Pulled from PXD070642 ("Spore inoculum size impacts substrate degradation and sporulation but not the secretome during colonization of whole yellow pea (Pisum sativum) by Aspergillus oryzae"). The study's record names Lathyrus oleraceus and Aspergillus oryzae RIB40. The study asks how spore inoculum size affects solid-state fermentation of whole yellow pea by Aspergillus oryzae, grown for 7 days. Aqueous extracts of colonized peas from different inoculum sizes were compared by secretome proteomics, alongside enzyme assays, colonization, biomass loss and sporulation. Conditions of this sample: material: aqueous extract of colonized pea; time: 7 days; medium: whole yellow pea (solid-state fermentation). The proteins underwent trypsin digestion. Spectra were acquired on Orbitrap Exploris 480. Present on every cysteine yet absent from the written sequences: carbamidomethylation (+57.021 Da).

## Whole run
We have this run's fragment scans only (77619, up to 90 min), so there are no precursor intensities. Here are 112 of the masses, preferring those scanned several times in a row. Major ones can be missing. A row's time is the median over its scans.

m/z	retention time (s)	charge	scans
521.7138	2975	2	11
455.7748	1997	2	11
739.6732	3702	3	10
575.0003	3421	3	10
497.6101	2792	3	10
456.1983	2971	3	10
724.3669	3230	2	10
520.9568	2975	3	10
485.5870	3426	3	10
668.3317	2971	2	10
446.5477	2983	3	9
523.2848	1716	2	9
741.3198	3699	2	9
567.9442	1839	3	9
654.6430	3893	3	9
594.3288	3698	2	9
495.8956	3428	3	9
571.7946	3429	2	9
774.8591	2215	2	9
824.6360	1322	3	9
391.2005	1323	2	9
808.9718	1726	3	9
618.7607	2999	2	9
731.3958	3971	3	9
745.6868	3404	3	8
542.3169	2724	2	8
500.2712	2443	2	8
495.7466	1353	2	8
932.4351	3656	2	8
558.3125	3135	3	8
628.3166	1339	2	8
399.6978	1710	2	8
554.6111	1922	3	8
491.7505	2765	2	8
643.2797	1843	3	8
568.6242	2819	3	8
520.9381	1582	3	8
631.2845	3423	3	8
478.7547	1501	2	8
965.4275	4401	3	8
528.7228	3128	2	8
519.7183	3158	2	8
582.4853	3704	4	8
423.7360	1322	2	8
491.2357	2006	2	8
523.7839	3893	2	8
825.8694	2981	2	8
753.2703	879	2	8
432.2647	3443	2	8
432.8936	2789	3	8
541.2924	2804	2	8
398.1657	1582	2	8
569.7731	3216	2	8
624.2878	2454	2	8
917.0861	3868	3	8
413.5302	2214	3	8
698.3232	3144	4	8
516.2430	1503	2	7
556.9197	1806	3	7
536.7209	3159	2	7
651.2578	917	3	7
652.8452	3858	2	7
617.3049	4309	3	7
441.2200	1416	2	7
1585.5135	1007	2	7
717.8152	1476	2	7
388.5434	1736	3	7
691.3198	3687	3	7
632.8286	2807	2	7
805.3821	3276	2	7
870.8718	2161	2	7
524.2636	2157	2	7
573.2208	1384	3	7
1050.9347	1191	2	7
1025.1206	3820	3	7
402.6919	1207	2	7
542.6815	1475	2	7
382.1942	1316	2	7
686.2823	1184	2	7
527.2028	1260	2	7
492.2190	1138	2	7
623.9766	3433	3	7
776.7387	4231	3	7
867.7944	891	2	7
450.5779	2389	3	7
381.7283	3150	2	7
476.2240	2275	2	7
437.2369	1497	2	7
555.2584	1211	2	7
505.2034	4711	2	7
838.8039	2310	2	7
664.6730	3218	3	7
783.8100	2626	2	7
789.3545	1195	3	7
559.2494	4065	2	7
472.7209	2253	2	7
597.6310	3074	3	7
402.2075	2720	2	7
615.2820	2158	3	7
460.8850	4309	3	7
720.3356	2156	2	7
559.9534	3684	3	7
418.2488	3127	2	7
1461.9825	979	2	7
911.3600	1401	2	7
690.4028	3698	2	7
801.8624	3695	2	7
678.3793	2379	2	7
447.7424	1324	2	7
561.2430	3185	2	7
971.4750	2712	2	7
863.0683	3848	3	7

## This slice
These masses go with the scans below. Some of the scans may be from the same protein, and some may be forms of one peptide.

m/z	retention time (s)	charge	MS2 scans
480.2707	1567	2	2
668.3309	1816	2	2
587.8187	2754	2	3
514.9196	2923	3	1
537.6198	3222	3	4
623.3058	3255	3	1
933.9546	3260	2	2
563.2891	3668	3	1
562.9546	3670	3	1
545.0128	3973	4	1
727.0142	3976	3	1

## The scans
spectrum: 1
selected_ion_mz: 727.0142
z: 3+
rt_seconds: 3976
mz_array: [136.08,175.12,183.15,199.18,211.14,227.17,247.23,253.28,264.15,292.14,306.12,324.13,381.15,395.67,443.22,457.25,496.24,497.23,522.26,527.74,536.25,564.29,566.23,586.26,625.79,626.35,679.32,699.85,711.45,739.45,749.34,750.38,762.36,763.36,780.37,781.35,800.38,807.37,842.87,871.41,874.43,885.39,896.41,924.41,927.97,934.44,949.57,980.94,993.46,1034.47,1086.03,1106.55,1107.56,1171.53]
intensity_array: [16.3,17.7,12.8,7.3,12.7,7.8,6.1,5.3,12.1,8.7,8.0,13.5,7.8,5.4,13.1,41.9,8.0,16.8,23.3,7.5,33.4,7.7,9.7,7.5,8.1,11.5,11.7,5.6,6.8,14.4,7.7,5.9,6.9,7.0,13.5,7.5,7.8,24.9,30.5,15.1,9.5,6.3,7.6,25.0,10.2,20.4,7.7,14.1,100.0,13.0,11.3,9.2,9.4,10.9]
Peak labels:
| m/z | ion |
|---|---|
| 175.12 | y1 |
| 292.14 | internal PGH |
| 306.12 | b3-H2O |
| 324.13 | b3 |
| 381.15 | b4 |
| 497.23 | y7²⁺ |
| 527.74 | b11-NH3²⁺ |
| 536.25 | b11²⁺ |
| 566.23 | b6 |
| 679.32 | b7 |
| 749.34 | y5 |
| 762.36 | b8-H2O |
| 763.36 | b8-H2O isotope |
| 780.37 | b8 |
| 896.41 | y6 |
| 934.44 | b10 |
| 993.46 | y7 |
| 1106.55 | y8 |
Potential peptides:
1) DAHGNAITPGHLPFWCLDR isolated at M+2	0.99
From: DNA, SC005 (AO090005001321, Q2UQB2)

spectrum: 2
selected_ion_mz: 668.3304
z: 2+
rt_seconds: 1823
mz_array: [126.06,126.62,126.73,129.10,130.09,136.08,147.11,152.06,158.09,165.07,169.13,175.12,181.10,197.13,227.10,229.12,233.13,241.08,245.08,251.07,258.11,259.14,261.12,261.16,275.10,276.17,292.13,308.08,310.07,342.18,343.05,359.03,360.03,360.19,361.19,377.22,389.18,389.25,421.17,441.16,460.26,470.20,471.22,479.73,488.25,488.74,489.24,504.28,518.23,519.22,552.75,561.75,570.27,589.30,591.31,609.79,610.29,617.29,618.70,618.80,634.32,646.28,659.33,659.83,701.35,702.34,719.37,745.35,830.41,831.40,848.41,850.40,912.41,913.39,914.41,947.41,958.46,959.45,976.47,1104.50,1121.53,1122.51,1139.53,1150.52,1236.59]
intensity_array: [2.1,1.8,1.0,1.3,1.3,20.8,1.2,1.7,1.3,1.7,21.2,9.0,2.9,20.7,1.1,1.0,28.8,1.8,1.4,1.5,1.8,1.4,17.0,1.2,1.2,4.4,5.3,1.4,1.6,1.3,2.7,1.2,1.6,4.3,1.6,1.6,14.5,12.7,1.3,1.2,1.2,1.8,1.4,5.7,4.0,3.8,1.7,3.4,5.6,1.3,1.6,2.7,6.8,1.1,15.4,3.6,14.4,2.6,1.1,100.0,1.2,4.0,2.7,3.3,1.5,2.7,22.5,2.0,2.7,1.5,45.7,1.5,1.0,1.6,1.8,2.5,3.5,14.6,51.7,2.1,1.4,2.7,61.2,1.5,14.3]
Peak labels:
| m/z | ion |
|---|---|
| 136.08 | imm Y |
| 158.09 | y1-NH3 |
| 169.13 | a2 |
| 175.12 | y1 |
| 197.13 | b2 |
| 229.12 | internal DL |
| 233.13 | internal PY-CO |
| 258.11 | internal QE |
| 259.14 | y2-NH3 |
| 261.12 | internal PY |
| 276.17 | y2 |
| 292.13 | internal YQ |
| 342.18 | b3-H2O |
| 360.19 | b3 |
| 389.18 | internal PYQ |
| 389.25 | y3 |
| 460.26 | a4 |
| 471.22 | b4-NH3 |
| 479.73 | y8-H2O²⁺ |
| 488.25 | b4 |
| 488.74 | y8²⁺ |
| 504.28 | y4 |
| 518.23 | internal PYQE |
| 561.75 | y9-NH3²⁺ |
| 570.27 | y9²⁺ |
| 589.30 | a5 |
| 591.31 | y5 |
| 609.79 | y10-H2O²⁺ |
| 610.29 | y10-NH3²⁺ |
| 617.29 | b5 |
| 618.80 | y10²⁺ |
| 646.28 | internal PYQEQ |
| 701.35 | y6-H2O |
| 702.34 | y6-NH3 |
| 719.37 | y6 |
| 745.35 | b6 |
| 830.41 | y7-H2O |
| 848.41 | y7 |
| 947.41 | b8 |
| 958.46 | y8-H2O |
| 959.45 | y8-NH3 |
| 976.47 | y8 |
| 1121.53 | y9-H2O |
| 1122.51 | y9-NH3 |
| 1139.53 | y9 |
| 1236.59 | y10 |
Potential peptides:
1) VPYQEQSDLTR	0.99
From: DNA, SC005 (AO090005001321, Q2UQB2)

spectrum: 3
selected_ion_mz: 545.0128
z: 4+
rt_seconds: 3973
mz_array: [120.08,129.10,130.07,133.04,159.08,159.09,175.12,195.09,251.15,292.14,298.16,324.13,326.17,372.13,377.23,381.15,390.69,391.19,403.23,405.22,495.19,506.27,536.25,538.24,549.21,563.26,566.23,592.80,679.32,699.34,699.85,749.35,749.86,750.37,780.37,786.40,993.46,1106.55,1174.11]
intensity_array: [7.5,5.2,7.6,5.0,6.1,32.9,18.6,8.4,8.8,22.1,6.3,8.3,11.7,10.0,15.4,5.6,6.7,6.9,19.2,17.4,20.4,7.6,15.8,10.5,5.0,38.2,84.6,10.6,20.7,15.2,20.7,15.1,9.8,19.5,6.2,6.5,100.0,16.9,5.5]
Peak labels:
| m/z | ion |
|---|---|
| 120.08 | imm F |
| 133.04 | imm C(cam) |
| 159.08 | a2 |
| 159.09 | imm W |
| 175.12 | y1 |
| 195.09 | internal HG |
| 251.15 | internal HL |
| 292.14 | internal PGH |
| 324.13 | b3 |
| 381.15 | b4 |
| 390.69 | b8²⁺ |
| 403.23 | y3 |
| 405.22 | internal PGHL |
| 495.19 | b5 |
| 536.25 | b11²⁺ |
| 538.24 | a6 |
| 549.21 | b6-NH3 |
| 563.26 | y4 |
| 566.23 | b6 |
| 592.80 | b12²⁺ |
| 679.32 | b7 |
| 699.34 | y11²⁺ |
| 699.85 | y11²⁺ isotope |
| 749.35 | y5 |
| 749.86 | y12²⁺ |
| 780.37 | b8 |
| 993.46 | y7 |
| 1106.55 | y8 |
Potential peptides:
1) DAHGNAITPGHLPFWCLDR	0.99
From: DNA, SC005 (AO090005001321, Q2UQB2)

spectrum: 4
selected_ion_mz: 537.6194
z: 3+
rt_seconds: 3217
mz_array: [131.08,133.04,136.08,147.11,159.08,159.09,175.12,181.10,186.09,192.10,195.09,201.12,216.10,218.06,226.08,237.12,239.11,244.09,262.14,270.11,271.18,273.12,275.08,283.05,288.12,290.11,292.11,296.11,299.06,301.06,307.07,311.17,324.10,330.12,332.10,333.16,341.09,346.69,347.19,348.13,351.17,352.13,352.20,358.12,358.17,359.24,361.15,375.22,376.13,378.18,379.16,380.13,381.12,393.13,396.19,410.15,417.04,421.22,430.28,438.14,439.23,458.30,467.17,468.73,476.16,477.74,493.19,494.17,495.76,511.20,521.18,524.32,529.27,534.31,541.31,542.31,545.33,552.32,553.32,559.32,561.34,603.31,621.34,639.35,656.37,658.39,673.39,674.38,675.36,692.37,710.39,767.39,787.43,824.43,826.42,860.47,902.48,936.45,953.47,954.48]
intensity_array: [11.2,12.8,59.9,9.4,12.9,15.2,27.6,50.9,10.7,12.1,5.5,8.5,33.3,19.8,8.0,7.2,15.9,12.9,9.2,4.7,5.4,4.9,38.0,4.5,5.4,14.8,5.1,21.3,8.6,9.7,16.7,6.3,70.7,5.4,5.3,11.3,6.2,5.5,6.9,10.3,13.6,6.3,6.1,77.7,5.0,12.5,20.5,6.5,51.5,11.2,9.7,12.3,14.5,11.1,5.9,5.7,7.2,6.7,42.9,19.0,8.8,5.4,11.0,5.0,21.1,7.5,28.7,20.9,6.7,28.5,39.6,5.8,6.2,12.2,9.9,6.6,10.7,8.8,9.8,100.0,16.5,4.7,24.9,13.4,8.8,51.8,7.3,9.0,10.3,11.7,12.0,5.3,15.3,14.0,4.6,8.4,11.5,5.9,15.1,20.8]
Peak labels:
| m/z | ion |
|---|---|
| 175.12 | y1 |
| 239.11 | b2 |
| 271.18 | y2-NH3 |
| 273.12 | internal SAN |
| 311.17 | b6-H2O²⁺ |
| 346.69 | b7-H2O²⁺ |
| 352.20 | b3 |
| 359.24 | y3 |
| 421.22 | b4-H2O |
| 430.28 | y4 |
| 439.23 | b4 |
| 468.73 | b9-NH3²⁺ |
| 524.32 | a5 |
| 534.31 | b5-H2O |
| 541.31 | y5-H2O |
| 552.32 | b5 |
| 559.32 | y5 |
| 621.34 | b6-H2O |
| 639.35 | b6 |
| 658.39 | y6 |
| 692.37 | b7-H2O |
| 710.39 | b7 |
| 787.43 | y7 |
| 824.43 | b8 |
| 936.45 | b9-NH3 |
| 953.47 | b9 |
Potential peptides:
1) HTISLSANEVEAAIR	0.99
From: DNA, SC005 (AO090005001321, Q2UQB2)

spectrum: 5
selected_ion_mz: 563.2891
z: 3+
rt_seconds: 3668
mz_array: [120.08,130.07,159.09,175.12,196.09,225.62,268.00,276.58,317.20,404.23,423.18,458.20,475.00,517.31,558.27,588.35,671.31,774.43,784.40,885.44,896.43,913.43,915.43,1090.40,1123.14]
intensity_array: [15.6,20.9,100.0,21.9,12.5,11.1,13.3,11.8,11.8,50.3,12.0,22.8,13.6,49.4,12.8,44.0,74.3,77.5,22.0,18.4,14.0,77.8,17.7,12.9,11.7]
Peak labels:
| m/z | ion |
|---|---|
| 159.09 | imm W |
| 175.12 | y1 |
| 317.20 | y3 |
| 404.23 | y4 |
| 458.20 | b4 |
| 517.31 | y5 |
| 588.35 | y6 |
| 671.31 | b6 |
| 774.43 | y7 |
| 784.40 | b7 |
| 885.44 | a8 |
| 913.43 | b8 |
Potential peptides:
1) REDGVNLEWAISAAR isolated at M+1	0.99
From: DNA, SC005 (AO090005001321, Q2UQB2)

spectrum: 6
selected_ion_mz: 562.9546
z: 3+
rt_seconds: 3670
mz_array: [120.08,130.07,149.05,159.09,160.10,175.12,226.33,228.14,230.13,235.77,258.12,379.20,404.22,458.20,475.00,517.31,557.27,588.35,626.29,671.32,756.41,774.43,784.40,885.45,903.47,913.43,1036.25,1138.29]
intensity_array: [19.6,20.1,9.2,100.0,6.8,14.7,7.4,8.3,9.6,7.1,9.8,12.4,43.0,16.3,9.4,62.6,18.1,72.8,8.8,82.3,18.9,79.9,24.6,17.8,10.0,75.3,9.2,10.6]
Peak labels:
| m/z | ion |
|---|---|
| 159.09 | imm W |
| 175.12 | y1 |
| 379.20 | y7-NH3²⁺ |
| 404.22 | y4 |
| 458.20 | b4 |
| 517.31 | y5 |
| 557.27 | b5 |
| 588.35 | y6 |
| 671.32 | b6 |
| 756.41 | y7-H2O |
| 774.43 | y7 |
| 784.40 | b7 |
| 885.45 | y8-H2O |
| 903.47 | y8 |
| 913.43 | b8 |
Potential peptides:
1) REDGVNLEWAISAAR	0.99
From: DNA, SC005 (AO090005001321, Q2UQB2)

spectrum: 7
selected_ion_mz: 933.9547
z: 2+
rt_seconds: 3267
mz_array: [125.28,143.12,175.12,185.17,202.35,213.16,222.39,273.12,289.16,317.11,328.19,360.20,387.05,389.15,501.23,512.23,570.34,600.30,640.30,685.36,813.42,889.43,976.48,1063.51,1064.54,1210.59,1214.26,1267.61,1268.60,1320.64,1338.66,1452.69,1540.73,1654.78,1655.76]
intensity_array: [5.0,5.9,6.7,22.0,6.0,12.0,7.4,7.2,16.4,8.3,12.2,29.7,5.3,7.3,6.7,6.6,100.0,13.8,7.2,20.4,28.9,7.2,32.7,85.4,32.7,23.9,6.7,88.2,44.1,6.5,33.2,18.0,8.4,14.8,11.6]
Peak labels:
| m/z | ion |
|---|---|
| 175.12 | y1 |
| 185.17 | a2 |
| 213.16 | b2 |
| 273.12 | internal SNA |
| 289.16 | y3 |
| 317.11 | internal DSN |
| 328.19 | b3 |
| 360.20 | y4 |
| 512.23 | b5-NH3 |
| 570.34 | y6 |
| 600.30 | b6 |
| 640.30 | b7-NH3 |
| 685.36 | y7 |
| 813.42 | y8 |
| 976.48 | y9 |
| 1063.51 | y10 |
| 1210.59 | y11 |
| 1267.61 | y12 |
| 1320.64 | y13-H2O |
| 1338.66 | y13 |
| 1452.69 | y14 |
Potential peptides:
1) VLDSNAGFSYQDPIAGGR	0.99
From: DNA, SC005 (AO090005001321, Q2UQB2)

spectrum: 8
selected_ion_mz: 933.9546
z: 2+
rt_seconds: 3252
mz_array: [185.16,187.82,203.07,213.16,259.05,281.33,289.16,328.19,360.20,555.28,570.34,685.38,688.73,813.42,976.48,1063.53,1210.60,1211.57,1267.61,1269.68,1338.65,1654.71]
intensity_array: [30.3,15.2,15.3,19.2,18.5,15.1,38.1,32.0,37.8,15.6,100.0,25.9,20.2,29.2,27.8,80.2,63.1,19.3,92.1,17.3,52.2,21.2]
Same precursor as scan 7 and at about the same time. Shared peaks include scan 7's y4, y6, y8, y9, y10, y11, y12 and y13.
Peak labels:
| m/z | ion |
|---|---|
| 185.16 | a2 |
| 203.07 | internal DS |
| 213.16 | b2 |
| 289.16 | y3 |
| 328.19 | b3 |
| 360.20 | y4 |
| 570.34 | y6 |
| 813.42 | y8 |
| 976.48 | y9 |
| 1063.53 | y10 |
| 1210.60 | y11 |
| 1267.61 | y12 |
| 1338.65 | y13 |
Potential peptides:
1) VLDSNAGFSYQDPIAGGR	0.99
From: DNA, SC005 (AO090005001321, Q2UQB2)

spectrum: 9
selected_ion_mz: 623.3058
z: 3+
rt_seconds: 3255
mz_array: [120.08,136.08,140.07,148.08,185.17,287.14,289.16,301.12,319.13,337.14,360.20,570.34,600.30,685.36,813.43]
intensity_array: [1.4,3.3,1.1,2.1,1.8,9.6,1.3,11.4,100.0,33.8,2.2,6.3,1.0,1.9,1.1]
Peak labels:
| m/z | ion |
|---|---|
| 120.08 | imm F |
| 136.08 | imm Y |
| 185.17 | a2 |
| 289.16 | y3 |
| 360.20 | y4 |
| 570.34 | y6 |
| 600.30 | b6 |
| 685.36 | y7 |
| 813.43 | y8 |
Potential peptides:
1) VLDSNAGFSYQDPIAGGR isolated at M+1	0.90
From: DNA, SC005 (AO090005001321, Q2UQB2)

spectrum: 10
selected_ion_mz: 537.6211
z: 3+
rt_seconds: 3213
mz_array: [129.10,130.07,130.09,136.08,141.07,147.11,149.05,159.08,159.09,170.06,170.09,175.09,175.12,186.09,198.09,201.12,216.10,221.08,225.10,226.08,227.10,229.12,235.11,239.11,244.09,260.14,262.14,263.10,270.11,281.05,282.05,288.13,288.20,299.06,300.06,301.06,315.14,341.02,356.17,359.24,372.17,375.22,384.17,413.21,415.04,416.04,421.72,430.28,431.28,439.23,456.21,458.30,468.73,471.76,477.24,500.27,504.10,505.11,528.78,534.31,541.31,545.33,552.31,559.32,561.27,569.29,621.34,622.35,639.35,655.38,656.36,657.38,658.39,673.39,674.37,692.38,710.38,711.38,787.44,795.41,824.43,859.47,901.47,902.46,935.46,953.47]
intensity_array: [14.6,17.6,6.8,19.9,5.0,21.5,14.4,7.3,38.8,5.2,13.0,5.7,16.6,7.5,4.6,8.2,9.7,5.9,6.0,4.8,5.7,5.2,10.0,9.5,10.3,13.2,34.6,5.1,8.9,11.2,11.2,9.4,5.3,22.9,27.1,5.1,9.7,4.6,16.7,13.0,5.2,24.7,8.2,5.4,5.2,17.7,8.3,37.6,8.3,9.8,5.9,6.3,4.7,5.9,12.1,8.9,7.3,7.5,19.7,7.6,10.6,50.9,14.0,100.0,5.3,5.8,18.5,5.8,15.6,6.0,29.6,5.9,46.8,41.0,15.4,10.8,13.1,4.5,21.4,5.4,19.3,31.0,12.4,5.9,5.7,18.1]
The same precursor as scan 4 and at about the same time. Shared peaks include that scan's b8, b9, y1, y3, y4, y5, y6 and y7.
Peak labels:
| m/z | ion |
|---|---|
| 175.12 | y1 |
| 239.11 | b2 |
| 288.20 | y2 |
| 359.24 | y3 |
| 430.28 | y4 |
| 439.23 | b4 |
| 468.73 | b9-NH3²⁺ |
| 477.24 | b9²⁺ |
| 534.31 | b5-H2O |
| 541.31 | y5-H2O |
| 552.31 | b5 |
| 559.32 | y5 |
| 621.34 | b6-H2O |
| 639.35 | b6 |
| 658.39 | y6 |
| 692.38 | b7-H2O |
| 710.38 | b7 |
| 787.44 | y7 |
| 824.43 | b8 |
| 901.47 | y8 |
| 935.46 | b9-H2O |
| 953.47 | b9 |
Potential peptides:
1) HTISLSANEVEAAIR	0.99
From: DNA, SC005 (AO090005001321, Q2UQB2)

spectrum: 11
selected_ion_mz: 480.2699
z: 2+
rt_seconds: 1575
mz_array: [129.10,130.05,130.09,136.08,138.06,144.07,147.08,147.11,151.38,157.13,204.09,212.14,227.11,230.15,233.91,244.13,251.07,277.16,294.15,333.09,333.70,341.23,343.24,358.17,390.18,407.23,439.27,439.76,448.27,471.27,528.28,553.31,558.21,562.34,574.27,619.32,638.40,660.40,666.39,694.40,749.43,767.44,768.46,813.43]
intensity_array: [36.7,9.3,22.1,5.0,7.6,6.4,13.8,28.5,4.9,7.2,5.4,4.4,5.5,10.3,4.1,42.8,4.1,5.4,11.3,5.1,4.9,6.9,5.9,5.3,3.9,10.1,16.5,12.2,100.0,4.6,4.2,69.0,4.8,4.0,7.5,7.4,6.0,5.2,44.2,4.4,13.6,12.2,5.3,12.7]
Peak labels:
| m/z | ion |
|---|---|
| 129.10 | y1-H2O |
| 130.09 | y1-NH3 |
| 147.11 | y1 |
| 230.15 | y2-CH4SO |
| 277.16 | b5²⁺ |
| 294.15 | y2 |
| 333.70 | b6²⁺ |
| 407.23 | y3 |
| 448.27 | precursor-CH4SO²⁺ |
| 471.27 | precursor-H2O²⁺ |
| 528.28 | internal PLGLM[Oxidation] |
| 553.31 | b5 |
| 638.40 | a6 |
| 666.39 | b6 |
| 749.43 | b7-CH4SO |
| 813.43 | b7 |
Potential peptides:
1) ERPLGLM[Oxidation]K	0.30
2) none of these	0.70
From: DNA, SC003 (AO090003000871, Q2UKC0), if the peptide is right

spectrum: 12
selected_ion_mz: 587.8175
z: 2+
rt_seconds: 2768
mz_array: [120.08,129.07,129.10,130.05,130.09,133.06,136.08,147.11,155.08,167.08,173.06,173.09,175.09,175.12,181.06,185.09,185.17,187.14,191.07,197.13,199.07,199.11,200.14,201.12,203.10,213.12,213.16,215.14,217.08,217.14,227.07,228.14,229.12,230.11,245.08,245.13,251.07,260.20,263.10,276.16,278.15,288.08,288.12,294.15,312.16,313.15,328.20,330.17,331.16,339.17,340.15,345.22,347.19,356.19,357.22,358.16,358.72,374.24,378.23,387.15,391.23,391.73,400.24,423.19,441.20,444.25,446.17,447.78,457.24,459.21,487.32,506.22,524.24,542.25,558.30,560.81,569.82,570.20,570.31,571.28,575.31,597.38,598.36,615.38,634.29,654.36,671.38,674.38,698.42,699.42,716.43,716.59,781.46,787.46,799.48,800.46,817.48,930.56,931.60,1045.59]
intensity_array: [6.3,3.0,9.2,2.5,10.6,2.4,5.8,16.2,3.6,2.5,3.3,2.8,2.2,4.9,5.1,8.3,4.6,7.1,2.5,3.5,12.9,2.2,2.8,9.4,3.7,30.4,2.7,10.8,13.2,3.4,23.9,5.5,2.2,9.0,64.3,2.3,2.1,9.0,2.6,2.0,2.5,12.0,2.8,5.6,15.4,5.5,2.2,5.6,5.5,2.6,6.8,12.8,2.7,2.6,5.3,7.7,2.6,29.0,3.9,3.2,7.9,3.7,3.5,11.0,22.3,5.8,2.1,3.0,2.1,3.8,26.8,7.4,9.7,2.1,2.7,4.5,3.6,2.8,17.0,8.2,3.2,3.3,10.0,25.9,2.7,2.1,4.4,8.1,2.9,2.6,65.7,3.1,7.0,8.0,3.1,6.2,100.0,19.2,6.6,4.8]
Peak labels:
| m/z | ion |
|---|---|
| 129.10 | y1-H2O |
| 130.09 | y1-NH3 |
| 147.11 | y1 |
| 185.09 | internal TT-H2O |
| 187.14 | internal IT-CO |
| 197.13 | internal IT-H2O |
| 200.14 | internal IN-CO |
| 201.12 | internal DI-CO |
| 203.10 | internal TT |
| 215.14 | internal IT |
| 217.08 | a2 |
| 227.07 | b2-H2O |
| 228.14 | internal IN |
| 229.12 | internal DI |
| 230.11 | internal TQ |
| 245.08 | b2 |
| 260.20 | y2 |
| 313.15 | internal TTQ-H2O |
| 330.17 | a3 |
| 331.16 | internal TTQ |
| 340.15 | b3-H2O |
| 356.19 | internal QIN |
| 357.22 | y3-NH3 |
| 358.16 | b3 |
| 358.72 | y6²⁺ |
| 374.24 | y3 |
| 400.24 | y7-H2O²⁺ |
| 441.20 | b4-H2O |
| 444.25 | internal ITTQ |
| 457.24 | internal TQIN |
| 459.21 | b4 |
| 487.32 | y4 |
| 542.25 | b5-H2O |
| 598.36 | y5-NH3 |
| 615.38 | y5 |
| 698.42 | y6-H2O |
| 716.43 | y6 |
| 817.48 | y7 |
| 930.56 | y8 |
| 1045.59 | y9 |
Potential peptides:
1) EDITTQINLK	0.90
From: Superoxide dismutase (AO090003001062, Q2UJV1)

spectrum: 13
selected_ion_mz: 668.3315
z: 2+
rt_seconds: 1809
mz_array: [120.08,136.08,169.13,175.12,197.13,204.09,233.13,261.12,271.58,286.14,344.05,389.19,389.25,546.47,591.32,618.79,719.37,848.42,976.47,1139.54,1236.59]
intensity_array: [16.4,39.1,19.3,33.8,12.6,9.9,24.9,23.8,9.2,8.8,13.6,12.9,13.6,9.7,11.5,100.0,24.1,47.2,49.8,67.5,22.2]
Same precursor as scan 2 and at about the same time. Shared peaks include that scan's y3, y5, y6, y7, y8, y9, y10 and y10²⁺.
Peak labels:
| m/z | ion |
|---|---|
| 136.08 | imm Y |
| 169.13 | a2 |
| 175.12 | y1 |
| 197.13 | b2 |
| 233.13 | internal PY-CO |
| 261.12 | internal PY |
| 389.25 | y3 |
| 591.32 | y5 |
| 618.79 | y10²⁺ |
| 719.37 | y6 |
| 848.42 | y7 |
| 976.47 | y8 |
| 1139.54 | y9 |
| 1236.59 | y10 |
Potential peptides:
1) VPYQEQSDLTR	0.99
From: DNA, SC005 (AO090005001321, Q2UQB2)

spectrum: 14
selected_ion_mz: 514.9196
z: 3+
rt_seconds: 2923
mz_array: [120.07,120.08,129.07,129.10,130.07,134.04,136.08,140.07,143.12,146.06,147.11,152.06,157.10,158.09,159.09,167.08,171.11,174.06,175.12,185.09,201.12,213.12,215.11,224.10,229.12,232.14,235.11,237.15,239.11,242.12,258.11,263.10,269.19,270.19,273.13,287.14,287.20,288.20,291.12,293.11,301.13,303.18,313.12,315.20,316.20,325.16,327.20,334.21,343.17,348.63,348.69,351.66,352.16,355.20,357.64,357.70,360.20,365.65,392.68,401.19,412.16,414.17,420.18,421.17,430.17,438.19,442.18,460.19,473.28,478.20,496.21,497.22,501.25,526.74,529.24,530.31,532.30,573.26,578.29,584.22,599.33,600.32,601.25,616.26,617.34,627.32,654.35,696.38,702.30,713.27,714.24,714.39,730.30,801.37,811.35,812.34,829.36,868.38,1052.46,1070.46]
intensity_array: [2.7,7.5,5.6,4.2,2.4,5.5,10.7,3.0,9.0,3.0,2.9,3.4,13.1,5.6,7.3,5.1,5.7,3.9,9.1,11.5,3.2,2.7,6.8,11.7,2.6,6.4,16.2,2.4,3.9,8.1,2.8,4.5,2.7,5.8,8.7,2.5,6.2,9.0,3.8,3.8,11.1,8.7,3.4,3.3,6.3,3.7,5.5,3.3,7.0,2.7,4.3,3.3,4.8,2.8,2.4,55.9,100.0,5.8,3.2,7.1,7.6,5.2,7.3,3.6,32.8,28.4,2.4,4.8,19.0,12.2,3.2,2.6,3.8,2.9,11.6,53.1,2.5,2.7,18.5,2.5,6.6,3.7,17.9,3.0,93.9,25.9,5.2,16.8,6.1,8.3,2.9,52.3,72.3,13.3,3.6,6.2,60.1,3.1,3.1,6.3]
Peak labels:
| m/z | ion |
|---|---|
| 129.07 | internal GA |
| 136.08 | imm Y |
| 143.12 | internal GL-CO |
| 157.10 | internal PS-CO |
| 158.09 | y1-NH3 |
| 159.09 | imm W |
| 167.08 | internal PS-H2O |
| 171.11 | internal GL |
| 175.12 | y1 |
| 185.09 | internal PS |
| 201.12 | internal EV-CO |
| 215.11 | y2-NH3 |
| 224.10 | internal PSG-H2O |
| 229.12 | internal EV |
| 232.14 | y2 |
| 237.15 | y5²⁺ |
| 242.12 | internal PSG |
| 273.13 | a2 |
| 293.11 | internal YE |
| 301.13 | b2 |
| 303.18 | y3 |
| 343.17 | y4-NH3 |
| 348.69 | y8-H2O²⁺ |
| 355.20 | internal PSGL |
| 357.70 | y8²⁺ |
| 360.20 | y4 |
| 365.65 | b5²⁺ |
| 412.16 | internal HYE-H2O |
| 420.18 | b3-H2O |
| 430.17 | internal HYE |
| 438.19 | b3 |
| 473.28 | y5 |
| 526.74 | b9-H2O²⁺ |
| 529.24 | internal HYEV |
| 530.31 | y6 |
| 573.26 | a4 |
| 584.22 | b4-NH3 |
| 599.33 | y7-H2O |
| 601.25 | b4 |
| 617.34 | y7 |
| 696.38 | y8-H2O |
| 702.30 | a5 |
| 713.27 | b5-NH3 |
| 714.39 | y8 |
| 730.30 | b5 |
| 801.37 | a6 |
| 811.35 | b6-H2O |
| 812.34 | b6-NH3 |
| 829.36 | b6 |
| 1052.46 | b9-H2O |
| 1070.46 | b9 |
Potential peptides:
1) NWHYEVPSGLGAGR	0.99
From: DNA, SC005 (AO090005001321, Q2UQB2)

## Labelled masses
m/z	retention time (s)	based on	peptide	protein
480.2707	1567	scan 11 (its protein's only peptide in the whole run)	ERPLGLM[Oxidation]K (only a guess)	DNA, SC003 (Q2UKC0), if the peptide is right (rests on one peptide)
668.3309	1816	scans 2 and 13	VPYQEQSDLTR	DNA, SC005 (Q2UQB2)
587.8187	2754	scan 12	EDITTQINLK	Superoxide dismutase (Q2UJV1)
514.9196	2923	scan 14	NWHYEVPSGLGAGR	DNA, SC005 (Q2UQB2)
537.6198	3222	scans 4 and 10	HTISLSANEVEAAIR	DNA, SC005 (Q2UQB2)
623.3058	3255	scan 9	VLDSNAGFSYQDPIAGGR isolated at M+1	DNA, SC005 (Q2UQB2)
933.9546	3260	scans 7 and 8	VLDSNAGFSYQDPIAGGR	DNA, SC005 (Q2UQB2)
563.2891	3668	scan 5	REDGVNLEWAISAAR isolated at M+1	DNA, SC005 (Q2UQB2)
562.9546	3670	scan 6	REDGVNLEWAISAAR	DNA, SC005 (Q2UQB2)
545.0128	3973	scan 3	DAHGNAITPGHLPFWCLDR	DNA, SC005 (Q2UQB2)
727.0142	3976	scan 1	DAHGNAITPGHLPFWCLDR isolated at M+2	DNA, SC005 (Q2UQB2)

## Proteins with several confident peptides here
- Scans 1, 2, 3, 4, 5, 6, 7, 8, 9, 10, 13 and 14: 6 peptides of DNA, SC005 (AO090005001321, Q2UQB2). These scans cover residues 102-119, 121-154, 161-171 and 214-242 of its 266 residues.